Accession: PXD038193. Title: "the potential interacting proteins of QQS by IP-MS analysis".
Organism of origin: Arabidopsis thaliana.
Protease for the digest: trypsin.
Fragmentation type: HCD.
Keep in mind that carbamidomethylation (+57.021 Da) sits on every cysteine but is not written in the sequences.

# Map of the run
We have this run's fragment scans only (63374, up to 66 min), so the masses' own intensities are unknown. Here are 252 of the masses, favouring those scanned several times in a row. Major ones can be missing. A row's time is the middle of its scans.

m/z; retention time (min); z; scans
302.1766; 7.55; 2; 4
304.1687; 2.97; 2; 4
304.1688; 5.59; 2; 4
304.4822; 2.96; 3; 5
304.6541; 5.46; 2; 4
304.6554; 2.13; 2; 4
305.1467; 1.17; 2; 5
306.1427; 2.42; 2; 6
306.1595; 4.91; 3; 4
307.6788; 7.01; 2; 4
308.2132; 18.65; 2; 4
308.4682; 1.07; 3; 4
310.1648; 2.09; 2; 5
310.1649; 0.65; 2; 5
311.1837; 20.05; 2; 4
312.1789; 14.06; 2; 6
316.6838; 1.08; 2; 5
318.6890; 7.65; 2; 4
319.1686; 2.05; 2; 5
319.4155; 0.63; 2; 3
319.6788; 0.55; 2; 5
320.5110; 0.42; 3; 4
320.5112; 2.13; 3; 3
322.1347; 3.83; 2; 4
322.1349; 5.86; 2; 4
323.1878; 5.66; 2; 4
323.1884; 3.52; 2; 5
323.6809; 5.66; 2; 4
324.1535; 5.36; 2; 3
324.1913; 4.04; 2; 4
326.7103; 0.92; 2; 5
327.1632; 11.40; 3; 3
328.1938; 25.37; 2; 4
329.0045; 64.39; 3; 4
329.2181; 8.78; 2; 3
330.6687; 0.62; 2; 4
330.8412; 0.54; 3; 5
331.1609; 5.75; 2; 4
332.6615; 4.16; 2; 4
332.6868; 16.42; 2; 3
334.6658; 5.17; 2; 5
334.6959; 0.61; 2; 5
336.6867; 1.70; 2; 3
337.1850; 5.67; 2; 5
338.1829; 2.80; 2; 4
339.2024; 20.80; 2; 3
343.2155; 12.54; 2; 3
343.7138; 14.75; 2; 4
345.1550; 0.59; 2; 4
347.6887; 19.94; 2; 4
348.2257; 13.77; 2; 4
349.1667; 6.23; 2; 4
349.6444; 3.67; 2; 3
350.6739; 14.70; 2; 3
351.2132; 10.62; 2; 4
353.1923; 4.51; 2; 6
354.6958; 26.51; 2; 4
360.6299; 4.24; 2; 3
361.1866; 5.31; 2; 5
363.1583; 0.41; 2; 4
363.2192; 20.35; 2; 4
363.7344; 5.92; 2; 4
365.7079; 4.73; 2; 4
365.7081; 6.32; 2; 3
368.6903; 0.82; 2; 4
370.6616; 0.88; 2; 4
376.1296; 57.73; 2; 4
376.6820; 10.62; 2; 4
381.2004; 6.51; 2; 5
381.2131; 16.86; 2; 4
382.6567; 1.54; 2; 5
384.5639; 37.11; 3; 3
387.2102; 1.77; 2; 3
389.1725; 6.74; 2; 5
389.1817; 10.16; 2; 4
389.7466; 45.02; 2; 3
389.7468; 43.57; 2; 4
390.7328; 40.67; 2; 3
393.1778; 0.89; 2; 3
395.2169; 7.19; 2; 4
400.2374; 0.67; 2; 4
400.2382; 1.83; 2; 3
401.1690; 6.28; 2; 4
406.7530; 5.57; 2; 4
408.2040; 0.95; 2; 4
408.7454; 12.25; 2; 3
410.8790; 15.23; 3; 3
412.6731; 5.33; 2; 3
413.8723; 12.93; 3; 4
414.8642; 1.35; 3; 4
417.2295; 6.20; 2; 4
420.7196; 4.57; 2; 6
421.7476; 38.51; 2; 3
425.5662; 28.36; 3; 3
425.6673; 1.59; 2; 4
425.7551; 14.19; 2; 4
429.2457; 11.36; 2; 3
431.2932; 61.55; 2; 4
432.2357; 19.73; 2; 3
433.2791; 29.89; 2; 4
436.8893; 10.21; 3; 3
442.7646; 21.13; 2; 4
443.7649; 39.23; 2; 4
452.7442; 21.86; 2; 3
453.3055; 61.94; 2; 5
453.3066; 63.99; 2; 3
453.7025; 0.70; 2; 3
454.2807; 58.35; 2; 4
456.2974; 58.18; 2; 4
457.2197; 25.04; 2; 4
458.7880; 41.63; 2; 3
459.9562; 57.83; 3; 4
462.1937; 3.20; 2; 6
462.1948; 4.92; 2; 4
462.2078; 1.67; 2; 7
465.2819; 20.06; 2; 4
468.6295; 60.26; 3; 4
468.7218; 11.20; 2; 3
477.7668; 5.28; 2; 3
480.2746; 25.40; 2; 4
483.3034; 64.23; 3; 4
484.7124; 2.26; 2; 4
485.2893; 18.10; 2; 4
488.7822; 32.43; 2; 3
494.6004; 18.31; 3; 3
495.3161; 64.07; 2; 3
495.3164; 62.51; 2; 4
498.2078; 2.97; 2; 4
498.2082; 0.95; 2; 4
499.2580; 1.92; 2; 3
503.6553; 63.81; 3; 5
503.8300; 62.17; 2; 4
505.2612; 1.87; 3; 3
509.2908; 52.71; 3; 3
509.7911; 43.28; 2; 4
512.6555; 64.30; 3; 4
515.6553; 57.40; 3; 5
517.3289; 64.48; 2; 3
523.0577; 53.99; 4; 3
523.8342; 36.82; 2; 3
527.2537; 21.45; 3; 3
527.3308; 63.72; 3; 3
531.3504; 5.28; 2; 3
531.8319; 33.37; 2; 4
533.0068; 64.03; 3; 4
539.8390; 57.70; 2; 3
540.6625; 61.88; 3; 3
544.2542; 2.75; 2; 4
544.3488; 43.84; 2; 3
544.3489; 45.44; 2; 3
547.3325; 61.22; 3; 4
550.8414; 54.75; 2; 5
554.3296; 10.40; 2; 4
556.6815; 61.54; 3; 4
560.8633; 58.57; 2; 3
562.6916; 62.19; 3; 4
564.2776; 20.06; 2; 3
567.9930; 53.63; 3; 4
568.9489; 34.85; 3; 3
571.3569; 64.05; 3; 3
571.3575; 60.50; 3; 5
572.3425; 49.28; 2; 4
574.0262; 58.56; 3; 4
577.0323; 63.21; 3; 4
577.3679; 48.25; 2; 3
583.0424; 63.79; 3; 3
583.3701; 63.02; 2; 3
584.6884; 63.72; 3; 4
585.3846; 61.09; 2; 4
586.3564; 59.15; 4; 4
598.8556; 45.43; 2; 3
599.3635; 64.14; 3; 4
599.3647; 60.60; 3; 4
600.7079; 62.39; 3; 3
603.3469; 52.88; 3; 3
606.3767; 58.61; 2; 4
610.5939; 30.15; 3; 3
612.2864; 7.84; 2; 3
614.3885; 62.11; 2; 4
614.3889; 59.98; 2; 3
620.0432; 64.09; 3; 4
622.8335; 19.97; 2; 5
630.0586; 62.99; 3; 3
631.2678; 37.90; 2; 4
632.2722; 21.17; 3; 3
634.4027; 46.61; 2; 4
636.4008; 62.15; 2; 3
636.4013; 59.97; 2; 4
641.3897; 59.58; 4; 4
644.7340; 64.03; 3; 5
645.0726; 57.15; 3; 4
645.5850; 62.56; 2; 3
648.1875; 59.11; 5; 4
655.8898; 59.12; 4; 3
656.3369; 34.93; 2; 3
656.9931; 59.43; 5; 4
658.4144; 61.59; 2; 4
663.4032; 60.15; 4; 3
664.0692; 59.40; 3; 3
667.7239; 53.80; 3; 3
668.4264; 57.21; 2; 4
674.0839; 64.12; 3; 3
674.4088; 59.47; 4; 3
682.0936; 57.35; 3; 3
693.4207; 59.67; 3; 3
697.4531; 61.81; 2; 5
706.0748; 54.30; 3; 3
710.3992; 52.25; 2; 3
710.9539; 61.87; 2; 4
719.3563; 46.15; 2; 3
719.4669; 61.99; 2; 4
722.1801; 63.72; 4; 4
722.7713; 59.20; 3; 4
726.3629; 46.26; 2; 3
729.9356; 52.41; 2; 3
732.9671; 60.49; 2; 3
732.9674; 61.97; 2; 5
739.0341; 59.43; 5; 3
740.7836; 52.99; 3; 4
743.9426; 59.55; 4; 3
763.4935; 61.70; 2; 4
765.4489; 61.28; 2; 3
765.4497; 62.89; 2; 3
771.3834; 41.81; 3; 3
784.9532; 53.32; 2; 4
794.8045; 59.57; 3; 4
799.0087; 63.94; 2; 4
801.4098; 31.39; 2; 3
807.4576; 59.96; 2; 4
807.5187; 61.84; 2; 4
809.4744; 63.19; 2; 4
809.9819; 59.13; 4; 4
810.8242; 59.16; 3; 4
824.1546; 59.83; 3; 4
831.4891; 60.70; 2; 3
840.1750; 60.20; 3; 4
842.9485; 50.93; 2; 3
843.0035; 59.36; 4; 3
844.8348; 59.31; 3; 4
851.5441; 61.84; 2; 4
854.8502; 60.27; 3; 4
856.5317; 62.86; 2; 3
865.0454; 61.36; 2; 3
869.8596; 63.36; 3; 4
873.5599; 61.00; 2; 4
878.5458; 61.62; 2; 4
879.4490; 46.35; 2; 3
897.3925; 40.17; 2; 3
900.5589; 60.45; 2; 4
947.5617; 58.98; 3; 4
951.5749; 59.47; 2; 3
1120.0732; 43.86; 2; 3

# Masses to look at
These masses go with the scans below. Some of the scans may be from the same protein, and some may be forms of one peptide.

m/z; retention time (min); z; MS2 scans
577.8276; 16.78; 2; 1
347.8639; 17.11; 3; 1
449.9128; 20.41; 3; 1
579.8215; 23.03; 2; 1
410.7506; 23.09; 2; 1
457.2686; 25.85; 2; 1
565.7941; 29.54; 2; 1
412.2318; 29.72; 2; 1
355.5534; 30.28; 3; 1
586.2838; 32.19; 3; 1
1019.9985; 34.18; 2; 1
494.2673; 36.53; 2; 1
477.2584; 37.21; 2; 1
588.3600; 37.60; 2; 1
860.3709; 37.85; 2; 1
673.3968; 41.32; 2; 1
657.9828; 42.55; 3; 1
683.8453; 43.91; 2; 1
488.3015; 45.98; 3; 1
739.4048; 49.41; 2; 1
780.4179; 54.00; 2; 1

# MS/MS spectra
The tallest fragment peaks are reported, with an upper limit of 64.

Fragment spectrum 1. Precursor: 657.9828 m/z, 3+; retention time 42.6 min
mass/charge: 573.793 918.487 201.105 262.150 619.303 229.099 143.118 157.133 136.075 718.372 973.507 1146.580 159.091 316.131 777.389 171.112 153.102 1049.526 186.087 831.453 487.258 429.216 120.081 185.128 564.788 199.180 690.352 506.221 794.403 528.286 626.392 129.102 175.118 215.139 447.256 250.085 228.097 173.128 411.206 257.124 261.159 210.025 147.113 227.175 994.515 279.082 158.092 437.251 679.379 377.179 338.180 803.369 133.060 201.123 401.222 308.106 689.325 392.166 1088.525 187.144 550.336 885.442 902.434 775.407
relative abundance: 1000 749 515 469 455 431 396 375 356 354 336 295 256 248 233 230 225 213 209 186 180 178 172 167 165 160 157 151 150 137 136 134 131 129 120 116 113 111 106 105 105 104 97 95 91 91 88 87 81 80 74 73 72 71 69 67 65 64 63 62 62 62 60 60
Peak annotations: 175.118 y1, 338.180 y2, 437.251 y3, 550.336 y4, 679.379 y5, 794.403 y6, 994.515 y8, 186.087 b2, 257.124 b3, 411.206 b5, 777.389 y6-NH3, 158.092 a2, 136.075 imm(Y)
Sequence: NAAPGSTESYSLDEIVYR, 0.90
Source protein: Threonine synthase 1, chloroplastic (TS1, Q9S7B5)

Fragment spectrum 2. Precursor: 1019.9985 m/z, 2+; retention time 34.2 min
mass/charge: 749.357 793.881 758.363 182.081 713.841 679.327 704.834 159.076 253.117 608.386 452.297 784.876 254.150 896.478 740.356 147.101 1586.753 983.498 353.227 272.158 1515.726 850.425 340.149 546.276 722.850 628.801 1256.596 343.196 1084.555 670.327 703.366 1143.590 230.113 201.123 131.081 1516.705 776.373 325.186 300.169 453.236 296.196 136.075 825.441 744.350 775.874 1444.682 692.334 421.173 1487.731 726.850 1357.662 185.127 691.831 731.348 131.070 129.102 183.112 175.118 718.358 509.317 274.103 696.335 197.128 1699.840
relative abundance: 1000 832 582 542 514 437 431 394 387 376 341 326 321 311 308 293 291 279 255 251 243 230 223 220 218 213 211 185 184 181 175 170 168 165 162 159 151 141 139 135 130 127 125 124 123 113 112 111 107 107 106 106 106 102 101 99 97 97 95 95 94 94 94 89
Peak annotations: 182.081 y1, 253.117 y2, 340.149 y3, 453.236 y4, 353.227 b3, 452.297 b4, 509.317 b5, 608.386 b6, 825.441 b8, 896.478 b9, 983.498 b10, 1084.555 b11, 1256.596 b13, 628.801 b13 2+, 1357.662 b14, 679.327 b14 2+, 1444.682 b15, 722.850 b15 2+, 1515.726 b16, 758.363 b16 2+, 1586.753 b17, 793.881 b17 2+, 1699.840 b18, 850.425 b18 2+, 670.327 b14-H2O 2+, 713.841 b15-H2O 2+, 749.357 b16-H2O 2+, 784.876 b17-H2O 2+, 1487.731 a16, 131.081 internal-AS-CO, 159.076 internal-AS, 183.112 internal-LS-H2O, 185.127 internal-AL, 197.128 internal-PV, 201.123 internal-LS, 230.113 internal-SAA, 254.150 internal-ALS-H2O, 272.158 internal-ALS, 274.103 internal-TGD, 296.196 internal-PVV, 343.196 internal-SAAL, 136.075 imm(Y)
Sequence: RPVVGVGCASTGDTSAALSAY, 0.99
Source protein: Threonine synthase 1, chloroplastic (TS1, Q9S7B5)

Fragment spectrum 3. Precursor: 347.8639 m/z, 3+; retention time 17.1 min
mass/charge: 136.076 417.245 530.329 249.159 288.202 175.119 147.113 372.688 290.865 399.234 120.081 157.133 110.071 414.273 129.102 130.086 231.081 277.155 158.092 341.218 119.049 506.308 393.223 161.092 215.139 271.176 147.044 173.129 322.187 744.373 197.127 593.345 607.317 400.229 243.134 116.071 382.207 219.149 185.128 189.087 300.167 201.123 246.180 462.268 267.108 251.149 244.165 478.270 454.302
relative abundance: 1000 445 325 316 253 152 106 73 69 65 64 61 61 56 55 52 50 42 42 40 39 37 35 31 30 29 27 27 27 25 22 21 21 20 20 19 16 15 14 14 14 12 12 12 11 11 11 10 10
Peak annotations: 147.113 y1, 246.180 y2, 478.270 y4, 607.317 y5, 744.373 y6, 372.688 y6 2+, 185.128 b2, 129.102 y1-H2O, 130.086 y1-NH3, 157.133 a2, 110.071 imm(H)
Sequence: IAIHETMVK, 0.90
Source protein: AP-2 complex subunit alpha-2 (ALPHAC-AD, Q8LPK4) (or a close relative)

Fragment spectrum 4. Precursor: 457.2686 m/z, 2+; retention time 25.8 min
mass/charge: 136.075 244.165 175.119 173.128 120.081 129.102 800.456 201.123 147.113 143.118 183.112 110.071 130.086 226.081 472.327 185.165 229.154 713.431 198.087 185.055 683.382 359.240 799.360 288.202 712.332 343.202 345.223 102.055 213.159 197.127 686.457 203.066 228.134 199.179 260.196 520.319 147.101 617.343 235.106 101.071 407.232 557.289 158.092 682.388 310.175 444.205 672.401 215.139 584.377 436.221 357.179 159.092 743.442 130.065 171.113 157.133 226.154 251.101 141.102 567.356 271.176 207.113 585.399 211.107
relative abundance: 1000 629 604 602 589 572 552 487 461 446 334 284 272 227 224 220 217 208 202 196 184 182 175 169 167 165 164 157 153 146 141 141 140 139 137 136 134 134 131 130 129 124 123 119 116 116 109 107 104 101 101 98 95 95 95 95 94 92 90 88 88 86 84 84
Peak annotations: 147.113 y1, 244.165 y2, 584.377 y5, 800.456 y7, 201.123 b2, 557.289 b5, 129.102 y1-H2O, 130.086 y1-NH3, 226.154 y2-H2O, 567.356 y5-NH3, 183.112 b2-H2O, 173.128 a2, 357.179 internal-ELN, 444.205 internal-SELN, 102.055 imm(E)
Sequence: ISELNLPK, 0.90
Source protein: E3 ubiquitin-protein ligase UPL3 (UPL3, Q6WWW4) (or a close relative)

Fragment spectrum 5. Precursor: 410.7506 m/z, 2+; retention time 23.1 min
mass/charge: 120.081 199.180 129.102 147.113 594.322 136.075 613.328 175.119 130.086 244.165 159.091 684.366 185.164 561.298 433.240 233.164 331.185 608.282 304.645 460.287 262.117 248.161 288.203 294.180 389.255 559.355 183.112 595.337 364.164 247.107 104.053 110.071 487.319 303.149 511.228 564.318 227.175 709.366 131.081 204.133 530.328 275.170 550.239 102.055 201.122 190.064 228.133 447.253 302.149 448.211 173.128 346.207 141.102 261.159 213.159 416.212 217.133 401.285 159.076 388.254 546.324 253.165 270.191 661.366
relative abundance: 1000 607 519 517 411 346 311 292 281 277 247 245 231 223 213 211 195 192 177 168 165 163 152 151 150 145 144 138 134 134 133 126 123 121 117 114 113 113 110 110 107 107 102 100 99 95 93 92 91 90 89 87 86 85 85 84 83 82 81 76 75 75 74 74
Peak annotations: 147.113 y1, 204.133 y2, 275.170 y3, 346.207 y4, 447.253 y5, 594.322 y6, 227.175 b2, 546.324 b5, 129.102 y1-H2O, 130.086 y1-NH3, 199.180 a2, 433.240 internal-IFTA, 120.081 imm(F)
Sequence: LIFTAAGK, 0.99
Source protein: E3 ubiquitin-protein ligase UPL3 (UPL3, Q6WWW4)

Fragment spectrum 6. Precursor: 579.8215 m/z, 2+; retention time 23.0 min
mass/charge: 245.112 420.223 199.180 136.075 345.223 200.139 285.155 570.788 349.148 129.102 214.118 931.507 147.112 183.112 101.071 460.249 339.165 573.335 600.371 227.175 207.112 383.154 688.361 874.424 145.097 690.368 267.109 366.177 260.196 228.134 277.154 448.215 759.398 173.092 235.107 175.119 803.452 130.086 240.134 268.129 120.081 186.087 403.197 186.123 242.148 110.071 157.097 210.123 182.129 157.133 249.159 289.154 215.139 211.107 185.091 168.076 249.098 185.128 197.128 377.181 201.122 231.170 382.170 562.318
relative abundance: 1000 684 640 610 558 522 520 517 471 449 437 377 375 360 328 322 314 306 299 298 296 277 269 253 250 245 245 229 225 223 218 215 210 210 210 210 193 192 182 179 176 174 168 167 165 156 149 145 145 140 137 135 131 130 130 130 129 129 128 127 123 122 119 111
Peak annotations: 147.112 y1, 260.196 y2, 690.368 y6, 803.452 y7, 931.507 y8, 228.134 b2, 129.102 y1-H2O, 130.086 y1-NH3, 210.123 b2-H2O, 211.107 b2-NH3, 339.165 b3-NH3, 101.071 a1, 200.139 a2
Sequence: QVQLTEAEIK, 0.99
Source protein: Serine/threonine-protein phosphatase PP1 isozyme 3 (TOPP3, P48483)

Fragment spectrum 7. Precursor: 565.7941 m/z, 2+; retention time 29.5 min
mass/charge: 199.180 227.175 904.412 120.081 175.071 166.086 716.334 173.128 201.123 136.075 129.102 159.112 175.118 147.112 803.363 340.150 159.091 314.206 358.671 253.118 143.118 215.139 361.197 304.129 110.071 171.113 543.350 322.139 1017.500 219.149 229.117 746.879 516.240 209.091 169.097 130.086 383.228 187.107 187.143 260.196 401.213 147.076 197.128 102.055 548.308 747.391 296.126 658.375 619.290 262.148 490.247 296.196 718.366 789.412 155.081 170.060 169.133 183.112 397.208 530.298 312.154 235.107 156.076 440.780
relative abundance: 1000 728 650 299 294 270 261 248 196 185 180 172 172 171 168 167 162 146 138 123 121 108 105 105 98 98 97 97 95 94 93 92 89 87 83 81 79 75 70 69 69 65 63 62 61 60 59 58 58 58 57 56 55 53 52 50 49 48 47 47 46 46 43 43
Peak annotations: 175.118 y1, 361.197 y2, 716.334 y5, 358.671 y5 2+, 803.363 y6, 904.412 y7, 1017.500 y8, 227.175 b2, 199.180 a2, 187.143 internal-LT-CO, 197.128 internal-LT-H2O, 215.139 internal-LT, 102.055 imm(E), 159.091 imm(W)
Sequence: ILTSPEEWR, 0.99
Source protein: F18B13.11 protein (F19K16.1, Q9S7T4)

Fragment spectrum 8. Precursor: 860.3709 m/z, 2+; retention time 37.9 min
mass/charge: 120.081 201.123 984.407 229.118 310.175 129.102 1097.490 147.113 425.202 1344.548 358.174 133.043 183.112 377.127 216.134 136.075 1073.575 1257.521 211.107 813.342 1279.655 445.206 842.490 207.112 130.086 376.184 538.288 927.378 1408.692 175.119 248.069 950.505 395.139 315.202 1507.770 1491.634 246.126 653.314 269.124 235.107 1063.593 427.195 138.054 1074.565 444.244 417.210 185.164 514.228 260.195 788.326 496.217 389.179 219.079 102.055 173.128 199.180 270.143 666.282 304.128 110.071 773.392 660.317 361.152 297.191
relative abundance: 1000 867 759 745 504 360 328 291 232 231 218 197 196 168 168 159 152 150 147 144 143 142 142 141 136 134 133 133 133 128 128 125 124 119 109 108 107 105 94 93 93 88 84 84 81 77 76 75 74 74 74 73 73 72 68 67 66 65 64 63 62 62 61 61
Peak annotations: 147.113 y1, 310.175 y2, 425.202 y3, 538.288 y4, 653.314 y5, 813.342 y6, 927.378 y7, 984.407 y8, 1097.490 y9, 1257.521 y10, 1344.548 y11, 1491.634 y12, 229.118 b2, 376.184 b3, 129.102 y1-H2O, 130.086 y1-NH3, 211.107 b2-H2O, 358.174 b3-H2O, 445.206 b4-H2O, 102.055 a1, 201.123 a2, 207.112 internal-FS-CO, 235.107 internal-FS, 248.069 internal-SC, 361.152 internal-SCL, 377.127 internal-FSC-H2O, 395.139 internal-FSC, 120.081 imm(F), 133.043 imm(C(cam)), 136.075 imm(Y)
Sequence: EVFSCLGNCDLDYK, 0.99
Source protein: F18B13.11 protein (F19K16.1, Q9S7T4)

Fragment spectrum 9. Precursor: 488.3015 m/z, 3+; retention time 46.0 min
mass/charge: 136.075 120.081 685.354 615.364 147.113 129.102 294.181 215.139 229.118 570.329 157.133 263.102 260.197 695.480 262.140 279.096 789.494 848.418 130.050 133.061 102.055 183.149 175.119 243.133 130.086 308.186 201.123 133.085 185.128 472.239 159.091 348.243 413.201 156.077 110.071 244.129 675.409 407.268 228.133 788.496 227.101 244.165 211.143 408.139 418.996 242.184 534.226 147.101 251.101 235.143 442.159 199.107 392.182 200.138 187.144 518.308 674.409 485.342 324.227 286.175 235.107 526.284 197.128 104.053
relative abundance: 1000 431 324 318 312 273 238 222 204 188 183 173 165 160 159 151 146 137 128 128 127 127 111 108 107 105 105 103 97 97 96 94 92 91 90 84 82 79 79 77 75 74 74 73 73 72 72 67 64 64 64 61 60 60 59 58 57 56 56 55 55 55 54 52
Peak annotations: 147.113 y1, 244.165 y2, 485.342 y4, 695.480 y6, 348.243 y6 2+, 675.409 y12 2+, 243.133 b2, 129.102 y1-H2O, 130.086 y1-NH3, 215.139 a2, 102.055 imm(E)
Sequence: LEPESVIPILKPK, 0.90
Source protein: Aminopeptidase (Q9LT83)

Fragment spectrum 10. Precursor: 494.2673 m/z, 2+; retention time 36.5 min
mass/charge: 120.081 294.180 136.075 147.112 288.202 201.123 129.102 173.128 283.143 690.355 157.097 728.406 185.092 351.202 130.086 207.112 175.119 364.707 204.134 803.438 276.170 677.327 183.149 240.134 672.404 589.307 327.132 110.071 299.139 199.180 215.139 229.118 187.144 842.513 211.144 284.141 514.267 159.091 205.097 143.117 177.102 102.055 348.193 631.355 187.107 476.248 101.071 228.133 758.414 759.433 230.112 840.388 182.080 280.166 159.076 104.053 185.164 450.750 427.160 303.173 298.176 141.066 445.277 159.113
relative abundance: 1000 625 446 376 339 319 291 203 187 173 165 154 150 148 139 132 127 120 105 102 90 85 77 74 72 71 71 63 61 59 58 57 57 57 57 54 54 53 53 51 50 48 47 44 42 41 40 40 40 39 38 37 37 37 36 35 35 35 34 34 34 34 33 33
Peak annotations: 175.119 y1, 288.202 y2, 589.307 y4, 690.355 y5, 803.438 y6, 450.750 y7 2+, 185.092 b2, 298.176 b3, 280.166 b3-H2O, 157.097 a2, 159.091 imm(W)
Sequence: SPLTWDIR, 0.99
Source protein: Adenylyl cyclase-associated protein (AT9943_LOCUS17501, A0A7G2F4Q9) (or a close relative)

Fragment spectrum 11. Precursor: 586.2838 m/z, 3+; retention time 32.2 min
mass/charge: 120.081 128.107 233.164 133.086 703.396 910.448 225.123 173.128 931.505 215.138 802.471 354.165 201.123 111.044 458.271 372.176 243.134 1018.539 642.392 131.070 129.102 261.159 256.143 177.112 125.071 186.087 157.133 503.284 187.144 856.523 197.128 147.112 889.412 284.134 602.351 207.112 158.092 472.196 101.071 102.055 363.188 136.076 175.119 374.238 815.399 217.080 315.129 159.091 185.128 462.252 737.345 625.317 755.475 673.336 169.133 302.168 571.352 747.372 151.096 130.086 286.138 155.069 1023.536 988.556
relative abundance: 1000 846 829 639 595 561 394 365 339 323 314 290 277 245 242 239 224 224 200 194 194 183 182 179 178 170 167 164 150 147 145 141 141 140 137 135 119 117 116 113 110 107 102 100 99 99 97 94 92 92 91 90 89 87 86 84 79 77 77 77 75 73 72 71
Peak annotations: 147.112 y1, 673.336 y6, 889.412 y8, 737.345 y14 2+, 284.134 b2, 129.102 y1-H2O, 130.086 y1-NH3, 256.143 a2, 101.071 imm(Q), 102.055 imm(E), 120.081 imm(F), 159.091 imm(W)
Sequence: PWPSTADISEGGQFHK, 0.45; else other, 0.55
Source protein: E3 ubiquitin-protein ligase UPL3 (UPL3, Q6WWW4), if the peptide is right

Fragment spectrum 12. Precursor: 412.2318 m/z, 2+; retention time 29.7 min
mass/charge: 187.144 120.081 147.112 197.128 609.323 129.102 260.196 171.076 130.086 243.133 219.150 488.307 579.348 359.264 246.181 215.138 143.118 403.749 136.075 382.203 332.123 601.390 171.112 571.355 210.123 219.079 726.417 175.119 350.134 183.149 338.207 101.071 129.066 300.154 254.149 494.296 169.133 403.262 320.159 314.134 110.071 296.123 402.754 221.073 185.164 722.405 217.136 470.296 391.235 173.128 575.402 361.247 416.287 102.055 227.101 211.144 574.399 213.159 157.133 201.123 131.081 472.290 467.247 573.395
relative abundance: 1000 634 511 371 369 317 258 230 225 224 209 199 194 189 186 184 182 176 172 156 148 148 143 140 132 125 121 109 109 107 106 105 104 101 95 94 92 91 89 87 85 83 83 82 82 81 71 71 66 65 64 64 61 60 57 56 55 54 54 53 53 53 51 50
Peak annotations: 147.112 y1, 260.196 y2, 494.296 y4, 609.323 y5, 722.405 y6, 215.138 b2, 129.102 y1-H2O, 130.086 y1-NH3, 197.128 b2-H2O, 187.144 a2, 332.123 internal-DSF-H2O, 350.134 internal-DSF, 120.081 imm(F)
Sequence: TLDSFLK, 0.98
Source protein: At4g04320 (Q66GJ2)

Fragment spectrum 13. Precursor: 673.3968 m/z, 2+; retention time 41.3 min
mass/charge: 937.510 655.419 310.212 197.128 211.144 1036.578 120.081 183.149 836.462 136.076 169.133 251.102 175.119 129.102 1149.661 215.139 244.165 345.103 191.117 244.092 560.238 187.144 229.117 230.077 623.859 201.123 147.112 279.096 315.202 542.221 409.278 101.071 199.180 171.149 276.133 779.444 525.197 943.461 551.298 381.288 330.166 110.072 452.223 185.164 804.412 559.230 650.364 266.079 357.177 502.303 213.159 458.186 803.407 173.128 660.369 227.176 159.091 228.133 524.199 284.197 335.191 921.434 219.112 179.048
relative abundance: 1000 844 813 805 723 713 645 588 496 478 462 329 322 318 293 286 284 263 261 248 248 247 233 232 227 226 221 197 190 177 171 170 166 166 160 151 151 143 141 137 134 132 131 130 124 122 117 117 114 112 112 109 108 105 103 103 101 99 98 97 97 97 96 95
Peak annotations: 175.119 y1, 779.444 y7, 836.462 y8, 937.510 y9, 1036.578 y10, 1149.661 y11, 623.859 y12 2+, 197.128 b2, 310.212 b3, 409.278 b4, 169.133 a2, 381.288 a4, 136.076 imm(Y)
Sequence: VPIVTGGTGLYLR, 0.99
Source protein: tRNA dimethylallyltransferase 9 (IPT9, Q9C5J6)

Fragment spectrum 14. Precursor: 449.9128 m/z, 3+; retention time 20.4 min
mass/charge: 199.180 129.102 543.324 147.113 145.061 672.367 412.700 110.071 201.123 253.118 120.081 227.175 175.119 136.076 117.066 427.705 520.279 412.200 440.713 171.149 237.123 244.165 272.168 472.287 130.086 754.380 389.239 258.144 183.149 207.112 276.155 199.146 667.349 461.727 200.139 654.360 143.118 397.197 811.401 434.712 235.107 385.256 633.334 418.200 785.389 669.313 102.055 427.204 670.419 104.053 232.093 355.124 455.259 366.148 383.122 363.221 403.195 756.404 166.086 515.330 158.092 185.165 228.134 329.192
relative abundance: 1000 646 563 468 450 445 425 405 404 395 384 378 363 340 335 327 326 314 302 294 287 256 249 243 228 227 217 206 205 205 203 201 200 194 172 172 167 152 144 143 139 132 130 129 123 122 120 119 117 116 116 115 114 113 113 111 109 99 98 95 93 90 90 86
Peak annotations: 147.113 y1, 244.165 y2, 228.134 y4 2+, 756.404 y7, 227.175 b2, 455.259 b4, 129.102 y1-H2O, 130.086 y1-NH3, 199.180 a2, 366.148 internal-NNH, 104.053 imm(M), 110.071 imm(H)
Sequence: ILNNHGLMPNPK, 0.99
Source protein: Large ribosomal subunit protein uL1c (AN1_LOCUS10774, A0A654F199)

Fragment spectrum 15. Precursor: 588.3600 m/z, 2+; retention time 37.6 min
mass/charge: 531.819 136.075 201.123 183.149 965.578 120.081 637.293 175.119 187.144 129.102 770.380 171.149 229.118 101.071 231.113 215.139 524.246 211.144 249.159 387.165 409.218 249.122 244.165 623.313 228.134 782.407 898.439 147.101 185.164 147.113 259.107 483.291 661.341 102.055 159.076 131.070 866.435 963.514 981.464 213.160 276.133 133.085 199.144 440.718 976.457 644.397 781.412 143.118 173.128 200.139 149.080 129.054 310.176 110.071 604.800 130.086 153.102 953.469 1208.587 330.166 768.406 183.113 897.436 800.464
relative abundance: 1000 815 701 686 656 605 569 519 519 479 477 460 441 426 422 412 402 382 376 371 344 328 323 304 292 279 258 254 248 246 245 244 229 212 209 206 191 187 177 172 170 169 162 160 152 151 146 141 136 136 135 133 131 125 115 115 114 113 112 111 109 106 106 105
Peak annotations: 147.113 y1, 244.165 y2, 965.578 y10, 483.291 y10 2+, 531.819 y11 2+, 211.144 b2, 129.102 y1-H2O, 130.086 y1-NH3, 183.149 a2
Sequence: LPPGGLAVLNPK, 0.60; else other, 0.40
Source protein: E3 ubiquitin-protein ligase UPL3 (UPL3, Q6WWW4), if the peptide is right
Likely interfering peptide: VETLLNLDTKPYSDR [z=3] - 175.119 y1, 229.118 b2, 330.166 b3, 637.293 y5, 866.435 y7, 981.464 y8, 1208.587 y10

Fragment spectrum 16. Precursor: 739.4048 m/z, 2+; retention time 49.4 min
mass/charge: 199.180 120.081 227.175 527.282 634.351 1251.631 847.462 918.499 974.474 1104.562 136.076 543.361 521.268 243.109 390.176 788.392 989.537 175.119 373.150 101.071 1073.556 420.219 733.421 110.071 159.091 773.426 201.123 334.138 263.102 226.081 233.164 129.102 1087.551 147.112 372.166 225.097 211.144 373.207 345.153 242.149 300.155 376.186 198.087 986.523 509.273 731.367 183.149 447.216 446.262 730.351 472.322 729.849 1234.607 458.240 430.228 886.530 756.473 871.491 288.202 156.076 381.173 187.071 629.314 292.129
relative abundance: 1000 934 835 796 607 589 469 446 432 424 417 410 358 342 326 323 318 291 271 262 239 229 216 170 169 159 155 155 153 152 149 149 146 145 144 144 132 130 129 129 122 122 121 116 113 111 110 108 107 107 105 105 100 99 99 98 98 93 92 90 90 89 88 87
Peak annotations: 175.119 y1, 420.219 y4, 521.268 y5, 634.351 y6, 733.421 y7, 847.462 y8, 918.499 y9, 989.537 y10, 1104.562 y11, 1251.631 y12, 227.175 b2, 1234.607 y12-NH3, 199.180 a2, 187.071 internal-DA, 263.102 internal-FD, 334.138 internal-FDA, 376.186 internal-LFD, 120.081 imm(F)
Sequence: ILFDAANVLTGSTR, 0.99
Source protein: F18B13.11 protein (F19K16.1, Q9S7T4)
Likely interfering peptide: QNFIWGGFPGPEK [z=2] - 147.112 y1, 243.109 b2, 373.207 y3, 390.176 b3, 430.228 y4, 527.282 y5, 731.367 y7, 788.392 y8, 974.474 y9, 1087.551 y10

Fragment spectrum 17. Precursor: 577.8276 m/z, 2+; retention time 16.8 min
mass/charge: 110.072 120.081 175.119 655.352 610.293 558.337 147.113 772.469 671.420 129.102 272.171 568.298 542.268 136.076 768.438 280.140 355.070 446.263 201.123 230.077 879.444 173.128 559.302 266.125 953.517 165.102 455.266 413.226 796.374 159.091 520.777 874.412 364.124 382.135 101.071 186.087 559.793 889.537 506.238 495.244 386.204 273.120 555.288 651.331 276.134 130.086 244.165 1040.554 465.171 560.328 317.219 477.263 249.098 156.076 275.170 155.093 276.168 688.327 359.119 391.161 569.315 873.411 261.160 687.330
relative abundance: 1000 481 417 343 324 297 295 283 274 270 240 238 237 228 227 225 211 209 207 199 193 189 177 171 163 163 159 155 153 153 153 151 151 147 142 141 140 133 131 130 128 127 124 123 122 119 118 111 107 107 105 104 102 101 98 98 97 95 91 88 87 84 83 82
Peak annotations: 147.113 y1, 889.537 y8, 266.125 b2, 129.102 y1-H2O, 130.086 y1-NH3, 249.098 b2-NH3, 569.315 precursor-NH3 2+, 101.071 imm(Q), 110.072 imm(H)
Sequence: HQSQIITSLK, 0.60; else other, 0.40
Source protein: AP-2 complex subunit alpha-2 (ALPHAC-AD, Q8LPK4) (or a close relative), if the peptide is right

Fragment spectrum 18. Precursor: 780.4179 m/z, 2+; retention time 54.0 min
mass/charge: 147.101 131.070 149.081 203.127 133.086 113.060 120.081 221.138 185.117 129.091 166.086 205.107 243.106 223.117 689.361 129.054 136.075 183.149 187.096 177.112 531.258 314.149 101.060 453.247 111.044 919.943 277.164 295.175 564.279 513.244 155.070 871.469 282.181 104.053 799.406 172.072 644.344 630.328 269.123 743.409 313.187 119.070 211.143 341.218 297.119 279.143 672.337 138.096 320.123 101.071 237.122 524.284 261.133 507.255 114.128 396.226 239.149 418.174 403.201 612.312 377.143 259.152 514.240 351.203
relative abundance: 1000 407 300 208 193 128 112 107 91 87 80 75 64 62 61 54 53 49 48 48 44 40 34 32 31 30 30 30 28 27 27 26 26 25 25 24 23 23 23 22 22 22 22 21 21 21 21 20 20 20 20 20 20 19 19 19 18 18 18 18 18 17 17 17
Peak annotations: 166.086 y1, 237.122 y2, 689.361 y7, 403.201 b4, 531.258 b5, 644.344 b6, 743.409 b7, 871.469 b8, 672.337 y7-NH3, 314.149 b3-H2O, 513.244 b5-H2O, 101.071 imm(Q), 104.053 imm(M), 120.081 imm(F)
Sequence: ISMAQLVQPIANGAF, 0.90
Source protein: Threonine synthase 1, chloroplastic (TS1, Q9S7B5) (or a close relative)

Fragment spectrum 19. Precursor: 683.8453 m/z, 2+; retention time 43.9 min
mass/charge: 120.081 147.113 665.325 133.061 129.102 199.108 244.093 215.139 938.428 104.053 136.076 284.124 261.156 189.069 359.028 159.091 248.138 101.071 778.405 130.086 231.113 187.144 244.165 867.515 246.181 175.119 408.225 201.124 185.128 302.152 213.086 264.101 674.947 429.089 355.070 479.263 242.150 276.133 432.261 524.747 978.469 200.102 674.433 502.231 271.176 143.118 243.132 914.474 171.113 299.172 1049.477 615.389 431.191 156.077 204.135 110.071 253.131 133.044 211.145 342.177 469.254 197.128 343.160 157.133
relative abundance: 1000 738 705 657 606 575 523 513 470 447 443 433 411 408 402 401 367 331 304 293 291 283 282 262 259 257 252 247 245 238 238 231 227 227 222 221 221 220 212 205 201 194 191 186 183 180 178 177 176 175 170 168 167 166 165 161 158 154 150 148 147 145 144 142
Peak annotations: 147.113 y1, 246.181 y2, 432.261 y3, 978.469 y8, 276.133 b2, 129.102 y1-H2O, 130.086 y1-NH3, 914.474 y8-CH4SO, 101.071 a1, 248.138 a2, 343.160 internal-NDL, 104.053 imm(M), 120.081 imm(F), 159.091 imm(W)
Sequence: QFLGM[Oxidation]NDLWVK, 0.99
Source protein: Threonine synthase 1, chloroplastic (TS1, Q9S7B5)

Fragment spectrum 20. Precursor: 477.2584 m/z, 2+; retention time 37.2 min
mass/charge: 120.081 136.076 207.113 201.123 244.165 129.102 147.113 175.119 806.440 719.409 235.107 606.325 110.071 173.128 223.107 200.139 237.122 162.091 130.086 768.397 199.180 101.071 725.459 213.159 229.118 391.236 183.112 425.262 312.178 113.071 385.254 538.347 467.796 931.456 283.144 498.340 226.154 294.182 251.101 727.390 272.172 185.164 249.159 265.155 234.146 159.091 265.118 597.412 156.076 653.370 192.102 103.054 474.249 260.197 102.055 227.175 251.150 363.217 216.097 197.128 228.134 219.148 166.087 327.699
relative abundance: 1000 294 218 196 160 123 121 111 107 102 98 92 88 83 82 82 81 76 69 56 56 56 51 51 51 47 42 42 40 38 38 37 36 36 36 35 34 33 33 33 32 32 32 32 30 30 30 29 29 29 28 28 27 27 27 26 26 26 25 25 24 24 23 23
Peak annotations: 147.113 y1, 244.165 y2, 391.236 y3, 606.325 y5, 719.409 y6, 806.440 y7, 235.107 b2, 129.102 y1-H2O, 130.086 y1-NH3, 226.154 y2-H2O, 207.113 a2, 173.128 internal-SL-CO, 183.112 internal-SL-H2O, 201.123 internal-SL, 216.097 internal-SQ, 101.071 imm(Q), 120.081 imm(F)
Sequence: FSLSQFPK, 0.99
Source protein: At4g04320 (Q66GJ2)
Likely interfering peptide: FSYTYDDLIHR [z=3] - 175.119 y1, 312.178 y2, 425.262 y3, 538.347 y4, 653.370 y5, 768.397 y6, 931.456 y7

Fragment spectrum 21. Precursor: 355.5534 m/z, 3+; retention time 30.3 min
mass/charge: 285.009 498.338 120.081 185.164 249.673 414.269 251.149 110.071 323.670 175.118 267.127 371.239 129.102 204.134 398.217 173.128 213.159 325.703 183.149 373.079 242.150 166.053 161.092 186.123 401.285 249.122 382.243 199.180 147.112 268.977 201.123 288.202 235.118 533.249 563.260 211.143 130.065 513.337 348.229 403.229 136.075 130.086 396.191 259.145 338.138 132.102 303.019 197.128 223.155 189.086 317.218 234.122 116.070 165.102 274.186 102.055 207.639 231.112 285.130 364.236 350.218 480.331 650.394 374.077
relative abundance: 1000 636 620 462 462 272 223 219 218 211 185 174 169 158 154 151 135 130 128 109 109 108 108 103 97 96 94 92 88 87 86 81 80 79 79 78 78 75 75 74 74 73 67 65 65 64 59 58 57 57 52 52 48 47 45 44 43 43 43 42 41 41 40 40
Peak annotations: 147.112 y1, 204.134 y2, 317.218 y3, 414.269 y4, 207.639 y4 2+, 513.337 y5, 650.394 y6, 325.703 y6 2+, 382.243 y7 2+, 189.086 b2, 129.102 y1-H2O, 130.086 y1-NH3, 186.123 y2-H2O, 161.092 a2, 110.071 imm(H)
Sequence: TSILHVPLGK, 0.99
Source protein: Large ribosomal subunit protein uL1c (AN1_LOCUS10774, A0A654F199)

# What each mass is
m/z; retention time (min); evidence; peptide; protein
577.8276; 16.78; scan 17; HQSQIITSLK (uncertain); ALPHAC-AD (or a close relative), if the peptide is right
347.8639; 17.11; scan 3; IAIHETMVK; ALPHAC-AD (or a close relative)
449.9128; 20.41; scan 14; ILNNHGLMPNPK; Large ribosomal subunit protein uL1c (A0A654F199)
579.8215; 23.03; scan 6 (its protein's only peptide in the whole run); QVQLTEAEIK; TOPP3 (rests on one peptide)
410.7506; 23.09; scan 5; LIFTAAGK; UPL3
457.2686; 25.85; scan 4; ISELNLPK; UPL3 (or a close relative)
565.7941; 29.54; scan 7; ILTSPEEWR; F19K16.1
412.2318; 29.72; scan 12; TLDSFLK; At4g04320 (Q66GJ2)
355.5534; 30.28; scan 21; TSILHVPLGK; Large ribosomal subunit protein uL1c (A0A654F199)
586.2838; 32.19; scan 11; PWPSTADISEGGQFHK (only a guess); UPL3, if the peptide is right
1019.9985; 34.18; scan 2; RPVVGVGCASTGDTSAALSAY; TS1
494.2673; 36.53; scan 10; SPLTWDIR; Adenylyl cyclase-associated protein (A0A7G2F4Q9) (or a close relative)
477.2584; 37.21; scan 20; FSLSQFPK; At4g04320 (Q66GJ2)
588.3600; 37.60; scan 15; LPPGGLAVLNPK (uncertain); UPL3, if the peptide is right
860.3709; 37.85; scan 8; EVFSCLGNCDLDYK; F19K16.1
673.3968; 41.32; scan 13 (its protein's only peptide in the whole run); VPIVTGGTGLYLR; IPT9 (rests on one peptide)
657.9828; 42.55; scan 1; NAAPGSTESYSLDEIVYR; TS1
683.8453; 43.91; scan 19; QFLGM[Oxidation]NDLWVK; TS1
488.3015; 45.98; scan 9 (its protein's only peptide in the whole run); LEPESVIPILKPK; Aminopeptidase (Q9LT83) (rests on one peptide)
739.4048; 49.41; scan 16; ILFDAANVLTGSTR; F19K16.1
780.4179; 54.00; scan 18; ISMAQLVQPIANGAF; TS1 (or a close relative)

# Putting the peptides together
- Scans 1, 2, 18 and 19: 4 peptides of Threonine synthase 1, chloroplastic (TS1, Q9S7B5). These scans cover residues 87-104, 182-192, 222-242 and 259-273 of its 526 residues. 1 of the peptides could also come from a close relative.
- Scans 4 and 5: 2 peptides of E3 ubiquitin-protein ligase UPL3 (UPL3, Q6WWW4). These scans cover residues 843-850 and 1217-1224 of its 1888 residues. 1 of the peptides could also come from a close relative. Scans 11 and 15 may belong here too.
- Scans 7, 8 and 16: 3 peptides of F18B13.11 protein (F19K16.1, Q9S7T4). These scans cover residues 388-410 and 421-434 of its 1076 residues.
- Scans 12 and 20: 2 peptides of At4g04320 (Q66GJ2). These scans cover residues 22-29 and 193-199 of its 518 residues.
- Scans 14 and 21: 2 peptides of Large ribosomal subunit protein uL1c (AN1_LOCUS10774, A0A654F199). These scans cover residues 300-311 and 338-347 of its 417 residues.